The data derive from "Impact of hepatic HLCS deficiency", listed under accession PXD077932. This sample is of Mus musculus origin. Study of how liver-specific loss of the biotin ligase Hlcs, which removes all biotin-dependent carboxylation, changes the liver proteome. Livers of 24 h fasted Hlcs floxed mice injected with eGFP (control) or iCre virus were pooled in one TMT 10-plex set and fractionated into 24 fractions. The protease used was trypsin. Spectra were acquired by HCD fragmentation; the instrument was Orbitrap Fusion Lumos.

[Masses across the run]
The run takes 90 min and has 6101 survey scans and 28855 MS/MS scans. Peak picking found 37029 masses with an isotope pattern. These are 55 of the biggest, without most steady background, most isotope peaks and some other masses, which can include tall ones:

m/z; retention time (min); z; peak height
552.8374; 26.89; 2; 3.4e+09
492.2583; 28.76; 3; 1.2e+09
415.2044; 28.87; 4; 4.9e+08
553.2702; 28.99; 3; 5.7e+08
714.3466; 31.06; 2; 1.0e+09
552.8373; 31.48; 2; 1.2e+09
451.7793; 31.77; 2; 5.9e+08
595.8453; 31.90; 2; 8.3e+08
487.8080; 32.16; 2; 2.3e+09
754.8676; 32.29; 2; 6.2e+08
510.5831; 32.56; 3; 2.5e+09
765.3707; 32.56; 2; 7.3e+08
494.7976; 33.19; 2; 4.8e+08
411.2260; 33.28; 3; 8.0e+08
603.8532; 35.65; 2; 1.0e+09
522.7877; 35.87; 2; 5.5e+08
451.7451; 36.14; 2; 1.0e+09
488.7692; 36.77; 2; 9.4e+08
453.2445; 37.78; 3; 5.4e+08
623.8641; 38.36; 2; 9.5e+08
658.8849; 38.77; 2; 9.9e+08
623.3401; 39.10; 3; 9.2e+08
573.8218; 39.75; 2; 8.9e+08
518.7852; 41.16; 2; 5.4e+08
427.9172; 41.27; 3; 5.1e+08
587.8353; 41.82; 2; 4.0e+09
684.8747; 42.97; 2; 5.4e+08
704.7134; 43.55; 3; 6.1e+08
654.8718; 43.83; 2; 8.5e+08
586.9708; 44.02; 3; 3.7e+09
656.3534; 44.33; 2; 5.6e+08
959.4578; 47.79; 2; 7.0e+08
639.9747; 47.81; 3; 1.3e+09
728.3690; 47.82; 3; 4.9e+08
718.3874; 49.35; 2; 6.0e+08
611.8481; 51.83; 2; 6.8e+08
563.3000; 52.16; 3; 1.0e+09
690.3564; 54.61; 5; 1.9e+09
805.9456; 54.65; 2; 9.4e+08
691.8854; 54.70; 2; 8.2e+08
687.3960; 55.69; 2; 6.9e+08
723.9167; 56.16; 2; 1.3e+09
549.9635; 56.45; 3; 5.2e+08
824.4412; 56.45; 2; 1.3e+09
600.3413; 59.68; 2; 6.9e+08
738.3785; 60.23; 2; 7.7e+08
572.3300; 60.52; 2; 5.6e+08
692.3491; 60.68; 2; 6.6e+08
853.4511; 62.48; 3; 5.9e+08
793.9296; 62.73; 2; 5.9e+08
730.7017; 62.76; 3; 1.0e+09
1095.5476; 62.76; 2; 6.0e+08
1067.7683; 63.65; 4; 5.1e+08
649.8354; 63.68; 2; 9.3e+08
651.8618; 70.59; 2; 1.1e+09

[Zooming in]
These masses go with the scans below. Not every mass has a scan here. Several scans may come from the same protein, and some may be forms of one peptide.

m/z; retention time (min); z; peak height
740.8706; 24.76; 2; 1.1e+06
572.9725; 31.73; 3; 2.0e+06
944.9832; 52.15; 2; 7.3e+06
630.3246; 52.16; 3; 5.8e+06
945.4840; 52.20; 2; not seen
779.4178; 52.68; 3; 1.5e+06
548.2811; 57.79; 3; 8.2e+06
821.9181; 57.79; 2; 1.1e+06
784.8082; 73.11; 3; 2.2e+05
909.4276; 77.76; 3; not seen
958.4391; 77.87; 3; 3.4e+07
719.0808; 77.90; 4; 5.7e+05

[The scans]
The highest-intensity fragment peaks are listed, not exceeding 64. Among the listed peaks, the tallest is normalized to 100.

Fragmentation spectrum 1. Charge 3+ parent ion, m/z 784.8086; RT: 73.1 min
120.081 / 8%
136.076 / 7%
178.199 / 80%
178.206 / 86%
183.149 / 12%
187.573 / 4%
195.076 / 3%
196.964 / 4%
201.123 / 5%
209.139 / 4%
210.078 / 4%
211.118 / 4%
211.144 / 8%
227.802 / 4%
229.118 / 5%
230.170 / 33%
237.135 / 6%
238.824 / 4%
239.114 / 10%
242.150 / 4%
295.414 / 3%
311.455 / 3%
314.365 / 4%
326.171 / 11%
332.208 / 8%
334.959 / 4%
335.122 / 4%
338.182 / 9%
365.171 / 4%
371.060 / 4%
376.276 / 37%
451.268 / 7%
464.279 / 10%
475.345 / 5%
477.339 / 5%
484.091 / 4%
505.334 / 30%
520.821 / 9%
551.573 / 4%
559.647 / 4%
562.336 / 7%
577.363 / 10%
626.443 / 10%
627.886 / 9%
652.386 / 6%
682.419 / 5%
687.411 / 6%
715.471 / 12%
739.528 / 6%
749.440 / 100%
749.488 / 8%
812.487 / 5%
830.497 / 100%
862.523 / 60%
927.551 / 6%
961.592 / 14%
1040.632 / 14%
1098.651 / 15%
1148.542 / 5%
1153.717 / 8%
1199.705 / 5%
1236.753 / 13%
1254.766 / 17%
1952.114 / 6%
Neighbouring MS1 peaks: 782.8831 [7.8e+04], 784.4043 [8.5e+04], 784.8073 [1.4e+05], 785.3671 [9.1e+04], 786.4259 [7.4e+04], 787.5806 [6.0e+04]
Interpreted peaks:
- y1 +K[+229.1629], 376.276
- y3 +FE, 652.386
- y4 +P, 749.440
- y5 +L, 862.523
- y6 +V, 961.592
- y7 +H, 1098.651
- y8 +T, 1199.705
- b2 +K[+229.1629]F, 505.334
- b4 +PL, 715.471
- b5 +D, 830.497
- b6 +P, 927.551
- b6^2, 464.279
- b7 +L, 1040.632
- b7^2, 520.821
- b8 +I, 1153.717
- b8^2, 577.363
- b9 +T, 1254.766
- b9^2, 627.886
- b5-H2O, 812.487
- b9-H2O, 1236.753
- b10-H2O^2, 687.411
- a2, 477.339
- internal-PL-CO, 183.149
- internal-LD-CO, 201.123
- internal-HV-CO, 209.139
- internal-TH-CO, 211.118
- internal-PL, 211.144
- internal-LD, 229.118
- internal-HV, 237.135
- internal-TH, 239.114
- internal-PLD, 326.171
- internal-THV, 338.182
- internal-ITHV, 451.268
- internal-PLITH, 562.336
- immonium F, 120.081
- whole tag, 230.170
Likeliest peptide: K[+229.1629]FPLDPLITHVLPFEK[+229.1629] [medium, 80%]; or [+229.1629]-KFPLDPLITHVLPFEK[+229.1629] [very low, 20%]
From: Alcohol dehydrogenase 1 (Adh1, P00329)

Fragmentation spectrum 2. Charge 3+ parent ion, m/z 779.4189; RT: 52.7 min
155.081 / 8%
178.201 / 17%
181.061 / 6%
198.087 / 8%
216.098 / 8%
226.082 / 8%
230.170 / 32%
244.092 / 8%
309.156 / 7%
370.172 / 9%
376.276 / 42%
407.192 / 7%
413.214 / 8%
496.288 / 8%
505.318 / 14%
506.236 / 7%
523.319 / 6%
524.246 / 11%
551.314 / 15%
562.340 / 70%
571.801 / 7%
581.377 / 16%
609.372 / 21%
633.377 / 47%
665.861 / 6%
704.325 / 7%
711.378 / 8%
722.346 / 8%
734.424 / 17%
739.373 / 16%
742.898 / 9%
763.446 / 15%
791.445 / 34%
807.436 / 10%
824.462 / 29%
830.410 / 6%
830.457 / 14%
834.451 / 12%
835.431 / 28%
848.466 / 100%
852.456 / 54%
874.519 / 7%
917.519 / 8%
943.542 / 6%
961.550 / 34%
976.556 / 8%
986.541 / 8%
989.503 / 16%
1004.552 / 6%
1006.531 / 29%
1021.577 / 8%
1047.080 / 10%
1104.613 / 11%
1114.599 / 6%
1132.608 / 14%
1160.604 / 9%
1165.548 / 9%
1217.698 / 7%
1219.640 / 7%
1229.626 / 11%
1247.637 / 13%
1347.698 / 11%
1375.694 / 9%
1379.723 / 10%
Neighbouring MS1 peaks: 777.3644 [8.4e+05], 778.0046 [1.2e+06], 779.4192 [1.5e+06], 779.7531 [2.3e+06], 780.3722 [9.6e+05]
Interpreted peaks:
- y1 +K[+229.1629], 376.276
- y2 +E, 505.318
- y3 +G, 562.340
- y4 +A, 633.377
- y5 +T, 734.424
- y6 +G, 791.445
- y7 +G, 848.466
- y8 +L, 961.550
- y12^2, 665.861
- y14^2 +PG, 742.898
- y19^2, 1047.080
- b2 +QD, 244.092
- b6, 739.373
- b7 +L, 852.456
- b9 +PG, 1006.531
- b11 +PG, 1160.604
- b12 +S, 1247.637
- b13 +Q, 1375.694
- y7-H2O, 830.457
- y8-H2O, 943.542
- b2-H2O, 226.082
- b6-NH3, 722.346
- b7-H2O, 834.451
- b7-NH3, 835.431
- b9-NH3, 989.503
- b11-H2O^2, 571.801
- b12-H2O, 1229.626
- a2, 216.098
- a6, 711.378
- a7, 824.462
- a11, 1132.608
- a12, 1219.640
- a13, 1347.698
- internal-PG, 155.081
- internal-PGPG, 309.156
- internal-PGSQ, 370.172
- internal-PIRE, 496.288
- internal-PGPGSQ, 524.246
- internal-PIREL, 609.372
- whole tag, 230.170
Likeliest peptide: QDPIRELPGPGSQLGGTAGEK[+229.1629] [high, 99%]
From: Translation initiation factor eIF2B subunit delta (Eif2b4, Q61749)

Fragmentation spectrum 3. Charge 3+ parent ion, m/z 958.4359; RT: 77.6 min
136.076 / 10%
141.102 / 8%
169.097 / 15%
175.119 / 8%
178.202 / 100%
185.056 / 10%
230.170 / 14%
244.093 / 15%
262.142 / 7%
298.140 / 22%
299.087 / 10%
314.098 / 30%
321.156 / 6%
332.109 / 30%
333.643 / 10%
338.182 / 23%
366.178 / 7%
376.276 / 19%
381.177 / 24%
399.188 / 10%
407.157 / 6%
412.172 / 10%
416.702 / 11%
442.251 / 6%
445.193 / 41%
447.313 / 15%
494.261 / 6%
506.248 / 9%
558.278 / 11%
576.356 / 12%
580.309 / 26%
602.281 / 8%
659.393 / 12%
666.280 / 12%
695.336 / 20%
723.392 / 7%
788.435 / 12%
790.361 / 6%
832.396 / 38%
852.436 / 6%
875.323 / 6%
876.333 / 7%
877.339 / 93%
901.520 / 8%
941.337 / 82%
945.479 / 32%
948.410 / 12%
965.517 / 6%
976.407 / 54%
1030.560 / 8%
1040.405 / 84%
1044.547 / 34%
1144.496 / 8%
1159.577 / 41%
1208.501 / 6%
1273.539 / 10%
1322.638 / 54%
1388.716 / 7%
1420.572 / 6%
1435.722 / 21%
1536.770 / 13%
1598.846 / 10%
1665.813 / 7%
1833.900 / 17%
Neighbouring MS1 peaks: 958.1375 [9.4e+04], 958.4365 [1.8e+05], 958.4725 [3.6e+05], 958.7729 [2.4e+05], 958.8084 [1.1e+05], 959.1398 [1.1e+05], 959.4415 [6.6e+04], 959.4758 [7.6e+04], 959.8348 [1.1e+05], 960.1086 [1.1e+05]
Interpreted peaks:
- y1 +R, 175.119
- y2 +Y, 338.182
- y4 +IE, 580.309
- y5 +D, 695.336
- y6 +H, 832.396
- y6^2, 416.702
- y7 +L, 945.479
- y8 +V, 1044.547
- y9 +D, 1159.577
- y10 +Y, 1322.638
- y11 +L, 1435.722
- y12 +T, 1536.770
- y13 +E, 1665.813
- y15 +PA, 1833.900
- b2 +[+229.1629]-M[+15.9949]E, 506.248
- b3 +C[+57.0215], 666.280
- b5 +C[+57.0215]D, 941.337
- b6 +V, 1040.405
- b8 +PA, 1208.501
- y2-NH3, 321.156
- b2-CH4SO, 442.251
- b3-CH4SO, 602.281
- b5-CH4SO, 877.339
- b6-CH4SO, 976.407
- b8-CH4SO, 1144.496
- b9-CH4SO, 1273.539
- b10-H2O, 1420.572
- internal-PA-CO, 141.102
- internal-PA, 169.097
- internal-PAE, 298.140
- internal-LHD, 366.178
- internal-PAET, 399.188
- immonium Y, 136.076
- whole tag, 230.170
Likeliest peptide: [+229.1629]-M[+15.9949]EC[+57.0215]C[+57.0215]DVPAETLYDVLHDIEYR [high, 99%]
From: START domain-containing protein 10 (Stard10, Q9JMD3)

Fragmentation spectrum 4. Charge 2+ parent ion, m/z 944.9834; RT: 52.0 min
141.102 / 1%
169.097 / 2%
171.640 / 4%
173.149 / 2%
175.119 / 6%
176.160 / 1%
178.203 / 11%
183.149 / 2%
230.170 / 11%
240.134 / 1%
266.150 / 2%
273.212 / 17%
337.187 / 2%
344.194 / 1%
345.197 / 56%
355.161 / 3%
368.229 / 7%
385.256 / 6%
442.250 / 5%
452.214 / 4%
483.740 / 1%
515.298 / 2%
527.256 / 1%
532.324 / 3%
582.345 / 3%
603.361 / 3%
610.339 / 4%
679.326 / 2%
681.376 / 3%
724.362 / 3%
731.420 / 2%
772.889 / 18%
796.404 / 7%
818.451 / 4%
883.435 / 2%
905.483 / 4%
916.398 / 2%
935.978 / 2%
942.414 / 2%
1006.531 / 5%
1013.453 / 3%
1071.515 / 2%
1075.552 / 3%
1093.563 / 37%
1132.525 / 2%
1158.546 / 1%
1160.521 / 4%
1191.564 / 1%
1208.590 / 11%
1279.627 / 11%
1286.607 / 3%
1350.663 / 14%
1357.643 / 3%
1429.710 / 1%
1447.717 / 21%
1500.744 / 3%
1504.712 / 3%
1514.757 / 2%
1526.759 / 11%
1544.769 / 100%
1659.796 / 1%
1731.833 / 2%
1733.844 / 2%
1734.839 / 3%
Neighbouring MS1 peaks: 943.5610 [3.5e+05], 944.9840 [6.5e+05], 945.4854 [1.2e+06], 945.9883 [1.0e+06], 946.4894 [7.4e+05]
Interpreted peaks:
- y1 +R, 175.119
- y3 +PL, 385.256
- y4 +F, 532.324
- y5 +A, 603.361
- y6 +Q, 731.420
- y7 +S, 818.451
- y8 +S, 905.483
- y9 +T, 1006.531
- y10 +S, 1093.563
- y11 +D, 1208.590
- y12 +A, 1279.627
- y13 +A, 1350.663
- y14 +P, 1447.717
- y14^2, 724.362
- y15 +P, 1544.769
- y15^2, 772.889
- b1 +[+229.1629]-D, 345.197
- b2 +P, 442.250
- b4 +PA, 610.339
- b5 +A, 681.376
- b6 +D, 796.404
- b7 +S, 883.435
- b9 +TS, 1071.515
- b10 +S, 1158.546
- b11 +Q, 1286.607
- b12 +A, 1357.643
- b13 +F, 1504.712
- y3-NH3, 368.229
- y4-NH3, 515.298
- y10-H2O, 1075.552
- y11-NH3, 1191.564
- y14-H2O, 1429.710
- y15-H2O, 1526.759
- a4, 582.345
- precursor-H2O^2, 935.978
- internal-PA-CO, 141.102
- internal-PA, 169.097
- internal-PAA, 240.134
- internal-PPA, 266.150
- internal-PPAA, 337.187
- internal-PAAD, 355.161
- internal-PPAAD, 452.214
- whole tag, 230.170
Likeliest peptide: [+229.1629]-DPPAADSTSSQAFPLR [high, 99%]
From: Gag protein (Q6YIY0)

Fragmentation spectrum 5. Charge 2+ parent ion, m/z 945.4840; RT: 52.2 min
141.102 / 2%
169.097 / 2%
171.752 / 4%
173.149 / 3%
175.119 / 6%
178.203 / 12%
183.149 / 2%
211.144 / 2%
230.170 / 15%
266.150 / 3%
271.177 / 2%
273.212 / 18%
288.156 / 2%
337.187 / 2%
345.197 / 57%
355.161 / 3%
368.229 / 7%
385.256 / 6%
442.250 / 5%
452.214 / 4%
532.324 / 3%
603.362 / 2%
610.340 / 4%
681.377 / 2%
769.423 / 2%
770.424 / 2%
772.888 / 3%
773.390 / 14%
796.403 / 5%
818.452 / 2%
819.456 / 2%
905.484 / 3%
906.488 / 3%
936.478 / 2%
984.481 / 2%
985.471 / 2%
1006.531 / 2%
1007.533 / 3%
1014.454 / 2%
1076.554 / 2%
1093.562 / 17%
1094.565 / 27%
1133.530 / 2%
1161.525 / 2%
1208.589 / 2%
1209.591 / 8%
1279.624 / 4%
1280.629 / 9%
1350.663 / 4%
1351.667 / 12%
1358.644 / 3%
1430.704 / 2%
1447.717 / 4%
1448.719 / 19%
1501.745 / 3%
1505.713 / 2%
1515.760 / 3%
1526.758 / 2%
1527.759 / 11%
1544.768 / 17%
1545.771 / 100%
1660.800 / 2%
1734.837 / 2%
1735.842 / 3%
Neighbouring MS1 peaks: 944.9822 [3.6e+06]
Interpreted peaks:
- y1 +R, 175.119
- y3 +PL, 385.256
- y4 +F, 532.324
- y5 +A, 603.362
- y7 +SQ, 818.452
- y8 +S, 905.484
- y9 +T, 1006.531
- y10 +S, 1093.562
- y11 +D, 1208.589
- y12 +A, 1279.624
- y13 +A, 1350.663
- y14 +P, 1447.717
- y15 +P, 1544.768
- y15^2, 772.888
- b1 +[+229.1629]-D, 345.197
- b2 +P, 442.250
- b4 +PA, 610.340
- b5 +A, 681.377
- b6 +D, 796.403
- b8 +ST, 984.481
- y2-NH3, 271.177
- y3-NH3, 368.229
- y15-H2O, 1526.758
- precursor-NH3^2, 936.478
- internal-PPA, 266.150
- internal-PPAA, 337.187
- internal-PAAD, 355.161
- internal-PPAAD, 452.214
- whole tag, 230.170
- y15^2+i, 773.390
- y7+i, 819.456
- y8+i, 906.488
- y9+i, 1007.533
- y10+i, 1094.565
- y11+i, 1209.591
- y12+i, 1280.629
- y13+i, 1351.667
- y14+i, 1448.719
- y15-H2O+i, 1527.759
- y15+i, 1545.771
Likeliest peptide: [+229.1629]-DPPAADSTSSQAFPLR selected as M+1 [high, 99%]
From: Gag protein (Q6YIY0)

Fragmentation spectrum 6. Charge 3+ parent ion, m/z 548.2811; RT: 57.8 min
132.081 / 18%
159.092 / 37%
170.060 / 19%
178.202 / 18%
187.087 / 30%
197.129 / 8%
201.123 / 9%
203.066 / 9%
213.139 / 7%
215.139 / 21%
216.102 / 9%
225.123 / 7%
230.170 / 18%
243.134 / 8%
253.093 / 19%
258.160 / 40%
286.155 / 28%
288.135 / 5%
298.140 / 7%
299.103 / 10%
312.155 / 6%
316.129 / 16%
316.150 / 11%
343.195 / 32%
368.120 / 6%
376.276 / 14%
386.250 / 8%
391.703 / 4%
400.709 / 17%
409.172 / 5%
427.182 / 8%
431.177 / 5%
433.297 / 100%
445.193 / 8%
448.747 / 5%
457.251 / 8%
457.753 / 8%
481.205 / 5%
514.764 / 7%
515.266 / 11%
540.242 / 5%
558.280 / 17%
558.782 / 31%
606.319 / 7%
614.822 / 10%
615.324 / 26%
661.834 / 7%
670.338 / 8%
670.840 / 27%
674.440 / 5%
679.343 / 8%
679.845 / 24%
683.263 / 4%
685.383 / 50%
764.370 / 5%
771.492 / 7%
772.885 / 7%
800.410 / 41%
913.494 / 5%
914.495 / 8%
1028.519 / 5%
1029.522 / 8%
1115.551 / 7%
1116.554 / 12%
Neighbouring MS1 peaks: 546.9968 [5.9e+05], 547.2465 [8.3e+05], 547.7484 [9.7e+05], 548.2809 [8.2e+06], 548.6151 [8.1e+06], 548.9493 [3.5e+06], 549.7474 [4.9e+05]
Interpreted peaks:
- y1 +K[+229.1629], 376.276
- y2 +G, 433.297
- y4 +HD, 685.383
- y4^2, 343.195
- y5 +D, 800.410
- y5^2, 400.709
- y6 +I, 913.494
- y6^2, 457.251
- y7 +D, 1028.519
- y7^2, 514.764
- y8 +S, 1115.551
- y8^2, 558.280
- y9^2 +L, 614.822
- y10^2 +E, 679.343
- b2 +VW, 286.155
- y5-H2O^2, 391.703
- y10-H2O^2, 670.338
- a2, 258.160
- internal-LS, 201.123
- internal-SD, 203.066
- internal-EL-CO, 215.139
- internal-EL-H2O, 225.123
- internal-EL, 243.134
- internal-DH, 253.093
- internal-WE-CO, 288.135
- internal-LSD-H2O, 298.140
- internal-WE, 316.129
- internal-LSD, 316.150
- internal-DHD, 368.120
- internal-SDID, 431.177
- internal-ELSD, 445.193
- internal-DIDH, 481.205
- immonium W, 159.092
- whole tag, 230.170
- y6^2+i, 457.753
Likeliest peptide: VWELSDIDHDGK[+229.1629] [high, 99%]
From: Epidermal growth factor receptor substrate 15 (Eps15, P42567)

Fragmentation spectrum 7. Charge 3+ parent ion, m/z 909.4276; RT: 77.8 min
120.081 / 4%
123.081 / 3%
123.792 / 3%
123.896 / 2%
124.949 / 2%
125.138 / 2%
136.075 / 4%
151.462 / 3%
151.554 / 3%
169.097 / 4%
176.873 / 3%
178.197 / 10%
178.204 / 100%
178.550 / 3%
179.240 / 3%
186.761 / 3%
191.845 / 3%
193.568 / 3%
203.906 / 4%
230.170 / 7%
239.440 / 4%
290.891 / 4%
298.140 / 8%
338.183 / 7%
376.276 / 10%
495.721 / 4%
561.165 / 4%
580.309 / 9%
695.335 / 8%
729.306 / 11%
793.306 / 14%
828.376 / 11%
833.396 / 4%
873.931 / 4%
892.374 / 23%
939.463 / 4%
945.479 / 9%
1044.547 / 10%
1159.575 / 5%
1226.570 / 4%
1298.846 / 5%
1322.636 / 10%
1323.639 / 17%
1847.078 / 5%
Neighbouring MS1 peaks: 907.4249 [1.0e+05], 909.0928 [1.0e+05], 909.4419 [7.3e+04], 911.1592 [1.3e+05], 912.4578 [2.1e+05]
Relative to scan 3, this peptide measures about 147.02 Da lighter. Recurring here: that scan's y2, y4, y5, y7, y8, y9 and y10.
Interpreted peaks:
- y2 +YR, 338.183
- y4 +IE, 580.309
- y5 +D, 695.335
- y7 +LH, 945.479
- y8 +V, 1044.547
- y9 +D, 1159.575
- y10 +Y, 1322.636
- immonium Y, 136.075
- whole tag, 230.170
Likeliest peptide: [+229.1629]-EC[+57.0215]C[+57.0215]DVPAETLYDVLHDIEYR [fairly high, 90%]
From: START domain-containing protein 10 (Stard10, Q9JMD3)

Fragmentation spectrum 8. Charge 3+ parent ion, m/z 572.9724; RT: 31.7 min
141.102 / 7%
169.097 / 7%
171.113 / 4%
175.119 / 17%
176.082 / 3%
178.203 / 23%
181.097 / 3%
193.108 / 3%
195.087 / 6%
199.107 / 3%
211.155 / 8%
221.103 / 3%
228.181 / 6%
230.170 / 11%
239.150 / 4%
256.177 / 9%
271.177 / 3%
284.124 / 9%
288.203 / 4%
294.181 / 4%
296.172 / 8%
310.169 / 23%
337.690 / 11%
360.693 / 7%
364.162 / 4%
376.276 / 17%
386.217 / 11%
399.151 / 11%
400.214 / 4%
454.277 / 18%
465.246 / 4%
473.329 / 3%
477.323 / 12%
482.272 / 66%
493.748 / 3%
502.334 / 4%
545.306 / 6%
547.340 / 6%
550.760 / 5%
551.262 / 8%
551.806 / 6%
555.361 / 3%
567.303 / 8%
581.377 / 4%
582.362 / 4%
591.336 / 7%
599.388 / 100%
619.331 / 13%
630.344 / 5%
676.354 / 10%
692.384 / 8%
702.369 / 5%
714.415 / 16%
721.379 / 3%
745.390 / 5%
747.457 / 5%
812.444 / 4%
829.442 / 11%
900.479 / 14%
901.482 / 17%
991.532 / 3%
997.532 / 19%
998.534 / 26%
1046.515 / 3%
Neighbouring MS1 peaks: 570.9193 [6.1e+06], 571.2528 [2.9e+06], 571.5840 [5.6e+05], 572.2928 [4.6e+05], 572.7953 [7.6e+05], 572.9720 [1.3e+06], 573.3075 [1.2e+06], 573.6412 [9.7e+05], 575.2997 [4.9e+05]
Interpreted peaks:
- y1 +R, 175.119
- y2 +L, 288.203
- y4 +TL, 502.334
- y5 +P, 599.388
- y6 +D, 714.415
- y7 +D, 829.442
- y8 +A, 900.479
- y9 +P, 997.532
- b2 +RV, 256.177
- b4 +PE, 482.272
- b5 +H, 619.331
- b5^2, 310.169
- b6^2 +T, 360.693
- y2-NH3, 271.177
- y5-H2O, 581.377
- y5-NH3, 582.362
- b2-NH3, 239.150
- b4-NH3, 465.246
- b6-H2O, 702.369
- b7-H2O^2, 400.214
- b10-H2O^2, 550.760
- a2, 228.181
- a4, 454.277
- a5, 591.336
- internal-PA-CO, 141.102
- internal-PA, 169.097
- internal-TP-CO, 171.113
- internal-TP-H2O, 181.097
- internal-TP, 199.107
- internal-PAD, 284.124
- internal-PEH, 364.162
- internal-PADD, 399.151
Likeliest peptide: RVPEHTPADDPTLLR [high, 99%]
From: Translation initiation factor eIF2B subunit delta (Eif2b4, Q61749)

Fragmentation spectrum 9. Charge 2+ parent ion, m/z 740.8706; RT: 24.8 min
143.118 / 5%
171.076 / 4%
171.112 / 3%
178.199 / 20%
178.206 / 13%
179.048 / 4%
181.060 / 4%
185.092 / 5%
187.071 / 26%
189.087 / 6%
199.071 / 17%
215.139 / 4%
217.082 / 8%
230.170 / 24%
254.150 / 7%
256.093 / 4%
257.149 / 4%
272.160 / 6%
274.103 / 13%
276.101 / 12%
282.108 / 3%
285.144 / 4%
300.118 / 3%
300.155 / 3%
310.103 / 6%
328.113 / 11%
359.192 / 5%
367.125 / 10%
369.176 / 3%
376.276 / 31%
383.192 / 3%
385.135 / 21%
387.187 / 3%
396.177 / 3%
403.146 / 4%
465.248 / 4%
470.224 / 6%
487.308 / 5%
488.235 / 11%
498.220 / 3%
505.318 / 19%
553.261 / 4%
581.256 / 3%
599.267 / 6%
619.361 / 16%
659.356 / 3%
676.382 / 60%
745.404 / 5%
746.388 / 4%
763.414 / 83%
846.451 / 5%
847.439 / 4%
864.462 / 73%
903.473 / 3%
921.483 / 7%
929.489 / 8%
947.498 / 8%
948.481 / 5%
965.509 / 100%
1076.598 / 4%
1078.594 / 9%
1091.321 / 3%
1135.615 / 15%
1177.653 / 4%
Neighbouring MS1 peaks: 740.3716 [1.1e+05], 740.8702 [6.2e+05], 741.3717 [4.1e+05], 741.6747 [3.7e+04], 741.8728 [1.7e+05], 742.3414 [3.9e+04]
Interpreted peaks:
- y1 +K[+229.1629], 376.276
- y2 +E, 505.318
- y3 +N, 619.361
- y4 +G, 676.382
- y5 +S, 763.414
- y6 +T, 864.462
- y7 +T, 965.509
- y8 +L, 1078.594
- y9 +G, 1135.615
- b2 +ES, 217.082
- b4 +EG, 403.146
- y2-H2O, 487.308
- y4-NH3, 659.356
- y5-H2O, 745.404
- y5-NH3, 746.388
- y6-H2O, 846.451
- y6-NH3, 847.439
- y7-H2O, 947.498
- y7-NH3, 948.481
- b2-H2O, 199.071
- b3-H2O, 328.113
- b4-H2O, 385.135
- b5-H2O, 498.220
- b6-H2O, 599.267
- a2, 189.087
- internal-GL-CO, 143.118
- internal-GL, 171.112
- internal-EG, 187.071
- internal-LT, 215.139
- internal-GLT-H2O, 254.150
- internal-SEG-H2O, 256.093
- internal-GLT, 272.160
- internal-SEG, 274.103
- internal-EGL, 300.155
- internal-SEGL, 387.187
- whole tag, 230.170
Likeliest peptide: ESEGLTTSGNEK[+229.1629] [high, 99%]
From: Tyrosine-protein phosphatase non-receptor type 12 (Ptpn12, P35831)

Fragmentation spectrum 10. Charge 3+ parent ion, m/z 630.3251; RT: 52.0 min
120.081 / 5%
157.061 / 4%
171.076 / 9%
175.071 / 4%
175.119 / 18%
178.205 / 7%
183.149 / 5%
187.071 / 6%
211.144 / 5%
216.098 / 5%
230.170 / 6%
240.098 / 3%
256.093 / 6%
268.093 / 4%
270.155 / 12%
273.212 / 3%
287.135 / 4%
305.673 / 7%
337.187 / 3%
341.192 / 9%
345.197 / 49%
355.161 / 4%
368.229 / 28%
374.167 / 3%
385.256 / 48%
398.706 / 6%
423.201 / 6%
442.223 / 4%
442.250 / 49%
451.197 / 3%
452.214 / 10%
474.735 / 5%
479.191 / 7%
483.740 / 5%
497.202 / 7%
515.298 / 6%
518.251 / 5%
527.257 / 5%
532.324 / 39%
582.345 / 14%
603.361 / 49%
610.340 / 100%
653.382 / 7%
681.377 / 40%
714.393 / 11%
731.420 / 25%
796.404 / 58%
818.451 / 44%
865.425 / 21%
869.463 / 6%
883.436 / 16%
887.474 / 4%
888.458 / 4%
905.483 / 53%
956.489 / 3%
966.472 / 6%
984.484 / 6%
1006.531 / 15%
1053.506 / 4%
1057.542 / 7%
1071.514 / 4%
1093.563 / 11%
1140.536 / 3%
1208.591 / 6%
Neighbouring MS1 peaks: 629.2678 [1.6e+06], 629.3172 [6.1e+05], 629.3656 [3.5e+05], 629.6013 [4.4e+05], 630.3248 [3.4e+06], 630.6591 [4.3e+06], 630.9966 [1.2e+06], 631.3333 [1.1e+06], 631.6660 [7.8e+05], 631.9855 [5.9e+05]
The same neutral mass as scan 4, in a different charge state and at about the same time. The peaks in common include that scan's y4, y5, y6, y7, y8, y9, y10 and y11.
Interpreted peaks:
- y1 +R, 175.119
- y3 +PL, 385.256
- y4 +F, 532.324
- y5 +A, 603.361
- y6 +Q, 731.420
- y7 +S, 818.451
- y8 +S, 905.483
- y9 +T, 1006.531
- y10 +S, 1093.563
- y11 +D, 1208.591
- b1 +[+229.1629]-D, 345.197
- b2 +P, 442.250
- b4 +PA, 610.340
- b5 +A, 681.377
- b6 +D, 796.404
- b7 +S, 883.436
- b8 +T, 984.484
- b9 +S, 1071.514
- y3-NH3, 368.229
- y4-NH3, 515.298
- y6-NH3, 714.393
- y8-H2O, 887.474
- y8-NH3, 888.458
- b7-H2O, 865.425
- b8-H2O, 966.472
- b9-H2O, 1053.506
- b10-H2O, 1140.536
- a4, 582.345
- a5, 653.382
- a8, 956.489
- internal-SS-H2O, 157.061
- internal-SS, 175.071
- internal-PL-CO, 183.149
- internal-AD, 187.071
- internal-PL, 211.144
- internal-SQ, 216.098
- internal-SQA, 287.135
- internal-PPAA, 337.187
- internal-PAAD, 355.161
- internal-SSQA, 374.167
- internal-PPAAD, 452.214
- immonium F, 120.081
- whole tag, 230.170
Likeliest peptide: [+229.1629]-DPPAADSTSSQAFPLR [high, 99%]
From: Gag protein (Q6YIY0)

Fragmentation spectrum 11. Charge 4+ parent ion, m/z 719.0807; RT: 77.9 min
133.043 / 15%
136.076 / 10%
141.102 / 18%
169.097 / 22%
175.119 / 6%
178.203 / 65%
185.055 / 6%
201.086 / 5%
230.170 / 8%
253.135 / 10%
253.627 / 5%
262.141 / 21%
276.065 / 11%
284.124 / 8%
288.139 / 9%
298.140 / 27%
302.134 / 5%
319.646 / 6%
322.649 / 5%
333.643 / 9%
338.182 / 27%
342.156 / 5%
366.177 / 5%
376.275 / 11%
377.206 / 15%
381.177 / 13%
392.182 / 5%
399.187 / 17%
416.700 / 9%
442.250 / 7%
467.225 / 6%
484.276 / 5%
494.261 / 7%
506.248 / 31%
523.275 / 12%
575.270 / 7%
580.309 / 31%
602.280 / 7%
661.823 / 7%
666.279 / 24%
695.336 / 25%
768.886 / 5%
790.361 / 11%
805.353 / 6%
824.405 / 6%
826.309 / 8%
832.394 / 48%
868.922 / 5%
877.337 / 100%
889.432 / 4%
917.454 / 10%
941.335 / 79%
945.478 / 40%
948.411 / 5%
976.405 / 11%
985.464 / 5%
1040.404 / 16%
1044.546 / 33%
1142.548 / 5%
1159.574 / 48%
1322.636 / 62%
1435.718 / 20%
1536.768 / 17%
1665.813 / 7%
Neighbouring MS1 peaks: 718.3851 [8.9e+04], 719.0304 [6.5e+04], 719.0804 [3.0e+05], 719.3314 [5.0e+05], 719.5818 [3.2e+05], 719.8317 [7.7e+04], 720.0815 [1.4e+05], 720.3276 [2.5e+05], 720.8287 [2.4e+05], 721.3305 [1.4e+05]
The same neutral mass as scan 3, in a different charge state and at about the same time. Shared peaks include scan 3's y6^2, y7, y8, y9, y10, y11, y12 and y13.
Interpreted peaks:
- y1 +R, 175.119
- y2 +Y, 338.182
- y3 +E, 467.225
- y4 +I, 580.309
- y5 +D, 695.336
- y6 +H, 832.394
- y6^2, 416.700
- y7 +L, 945.478
- y8 +V, 1044.546
- y9 +D, 1159.574
- y10 +Y, 1322.636
- y10^2, 661.823
- y11 +L, 1435.718
- y12 +T, 1536.768
- y12^2, 768.886
- y13 +E, 1665.813
- y14^2 +A, 868.922
- y15^2 +P, 917.454
- b1 +[+229.1629]-M[+15.9949], 377.206
- b2 +E, 506.248
- b3 +C[+57.0215], 666.279
- b4 +C[+57.0215], 826.309
- b5 +D, 941.335
- b6 +V, 1040.404
- y9-NH3, 1142.548
- y13-H2O^2, 824.405
- b2-CH4SO, 442.250
- b3-CH4SO, 602.280
- b5-CH4SO, 877.337
- b6-CH4SO, 976.405
- internal-PA-CO, 141.102
- internal-PA, 169.097
- internal-AE, 201.086
- internal-C[+57.0215]D, 276.065
- internal-AET-H2O, 284.124
- internal-PAE, 298.140
- internal-AET, 302.134
- internal-LHD, 366.177
- internal-LYD, 392.182
- internal-PAET, 399.187
- immonium C(cam), 133.043
- immonium Y, 136.076
- whole tag, 230.170
Likeliest peptide: [+229.1629]-M[+15.9949]EC[+57.0215]C[+57.0215]DVPAETLYDVLHDIEYR [high, 99%]
From: START domain-containing protein 10 (Stard10, Q9JMD3)

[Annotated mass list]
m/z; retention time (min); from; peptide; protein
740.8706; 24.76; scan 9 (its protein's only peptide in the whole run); ESEGLTTSGNEK[+229.1629]; Ptpn12 (rests on one peptide)
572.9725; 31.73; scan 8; RVPEHTPADDPTLLR; Eif2b4
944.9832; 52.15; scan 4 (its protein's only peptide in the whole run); [+229.1629]-DPPAADSTSSQAFPLR; Gag protein (Q6YIY0) (rests on one peptide)
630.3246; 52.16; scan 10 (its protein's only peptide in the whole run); [+229.1629]-DPPAADSTSSQAFPLR; Gag protein (Q6YIY0) (rests on one peptide)
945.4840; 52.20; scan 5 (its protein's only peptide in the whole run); [+229.1629]-DPPAADSTSSQAFPLR selected as M+1; Gag protein (Q6YIY0) (rests on one peptide)
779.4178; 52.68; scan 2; QDPIRELPGPGSQLGGTAGEK[+229.1629]; Eif2b4
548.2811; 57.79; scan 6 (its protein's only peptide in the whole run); VWELSDIDHDGK[+229.1629]; Eps15 (rests on one peptide)
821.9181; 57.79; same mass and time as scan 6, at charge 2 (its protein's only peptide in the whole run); VWELSDIDHDGK[+229.1629]; Eps15 (rests on one peptide)
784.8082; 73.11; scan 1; K[+229.1629]FPLDPLITHVLPFEK[+229.1629] (site uncertain); Adh1
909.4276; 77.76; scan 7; [+229.1629]-EC[+57.0215]C[+57.0215]DVPAETLYDVLHDIEYR; Stard10
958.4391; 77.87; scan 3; [+229.1629]-M[+15.9949]EC[+57.0215]C[+57.0215]DVPAETLYDVLHDIEYR; Stard10
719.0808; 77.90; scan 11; [+229.1629]-M[+15.9949]EC[+57.0215]C[+57.0215]DVPAETLYDVLHDIEYR; Stard10

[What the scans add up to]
- Scans 2 and 8: 2 peptides of Translation initiation factor eIF2B subunit delta (Eif2b4, Q61749). These scans cover residues 70-90 and 143-157 of its 524 residues.
- Scans 3, 7 and 11: 2 peptides of START domain-containing protein 10 (Stard10, Q9JMD3). These scans cover residues 72-92 of its 291 residues.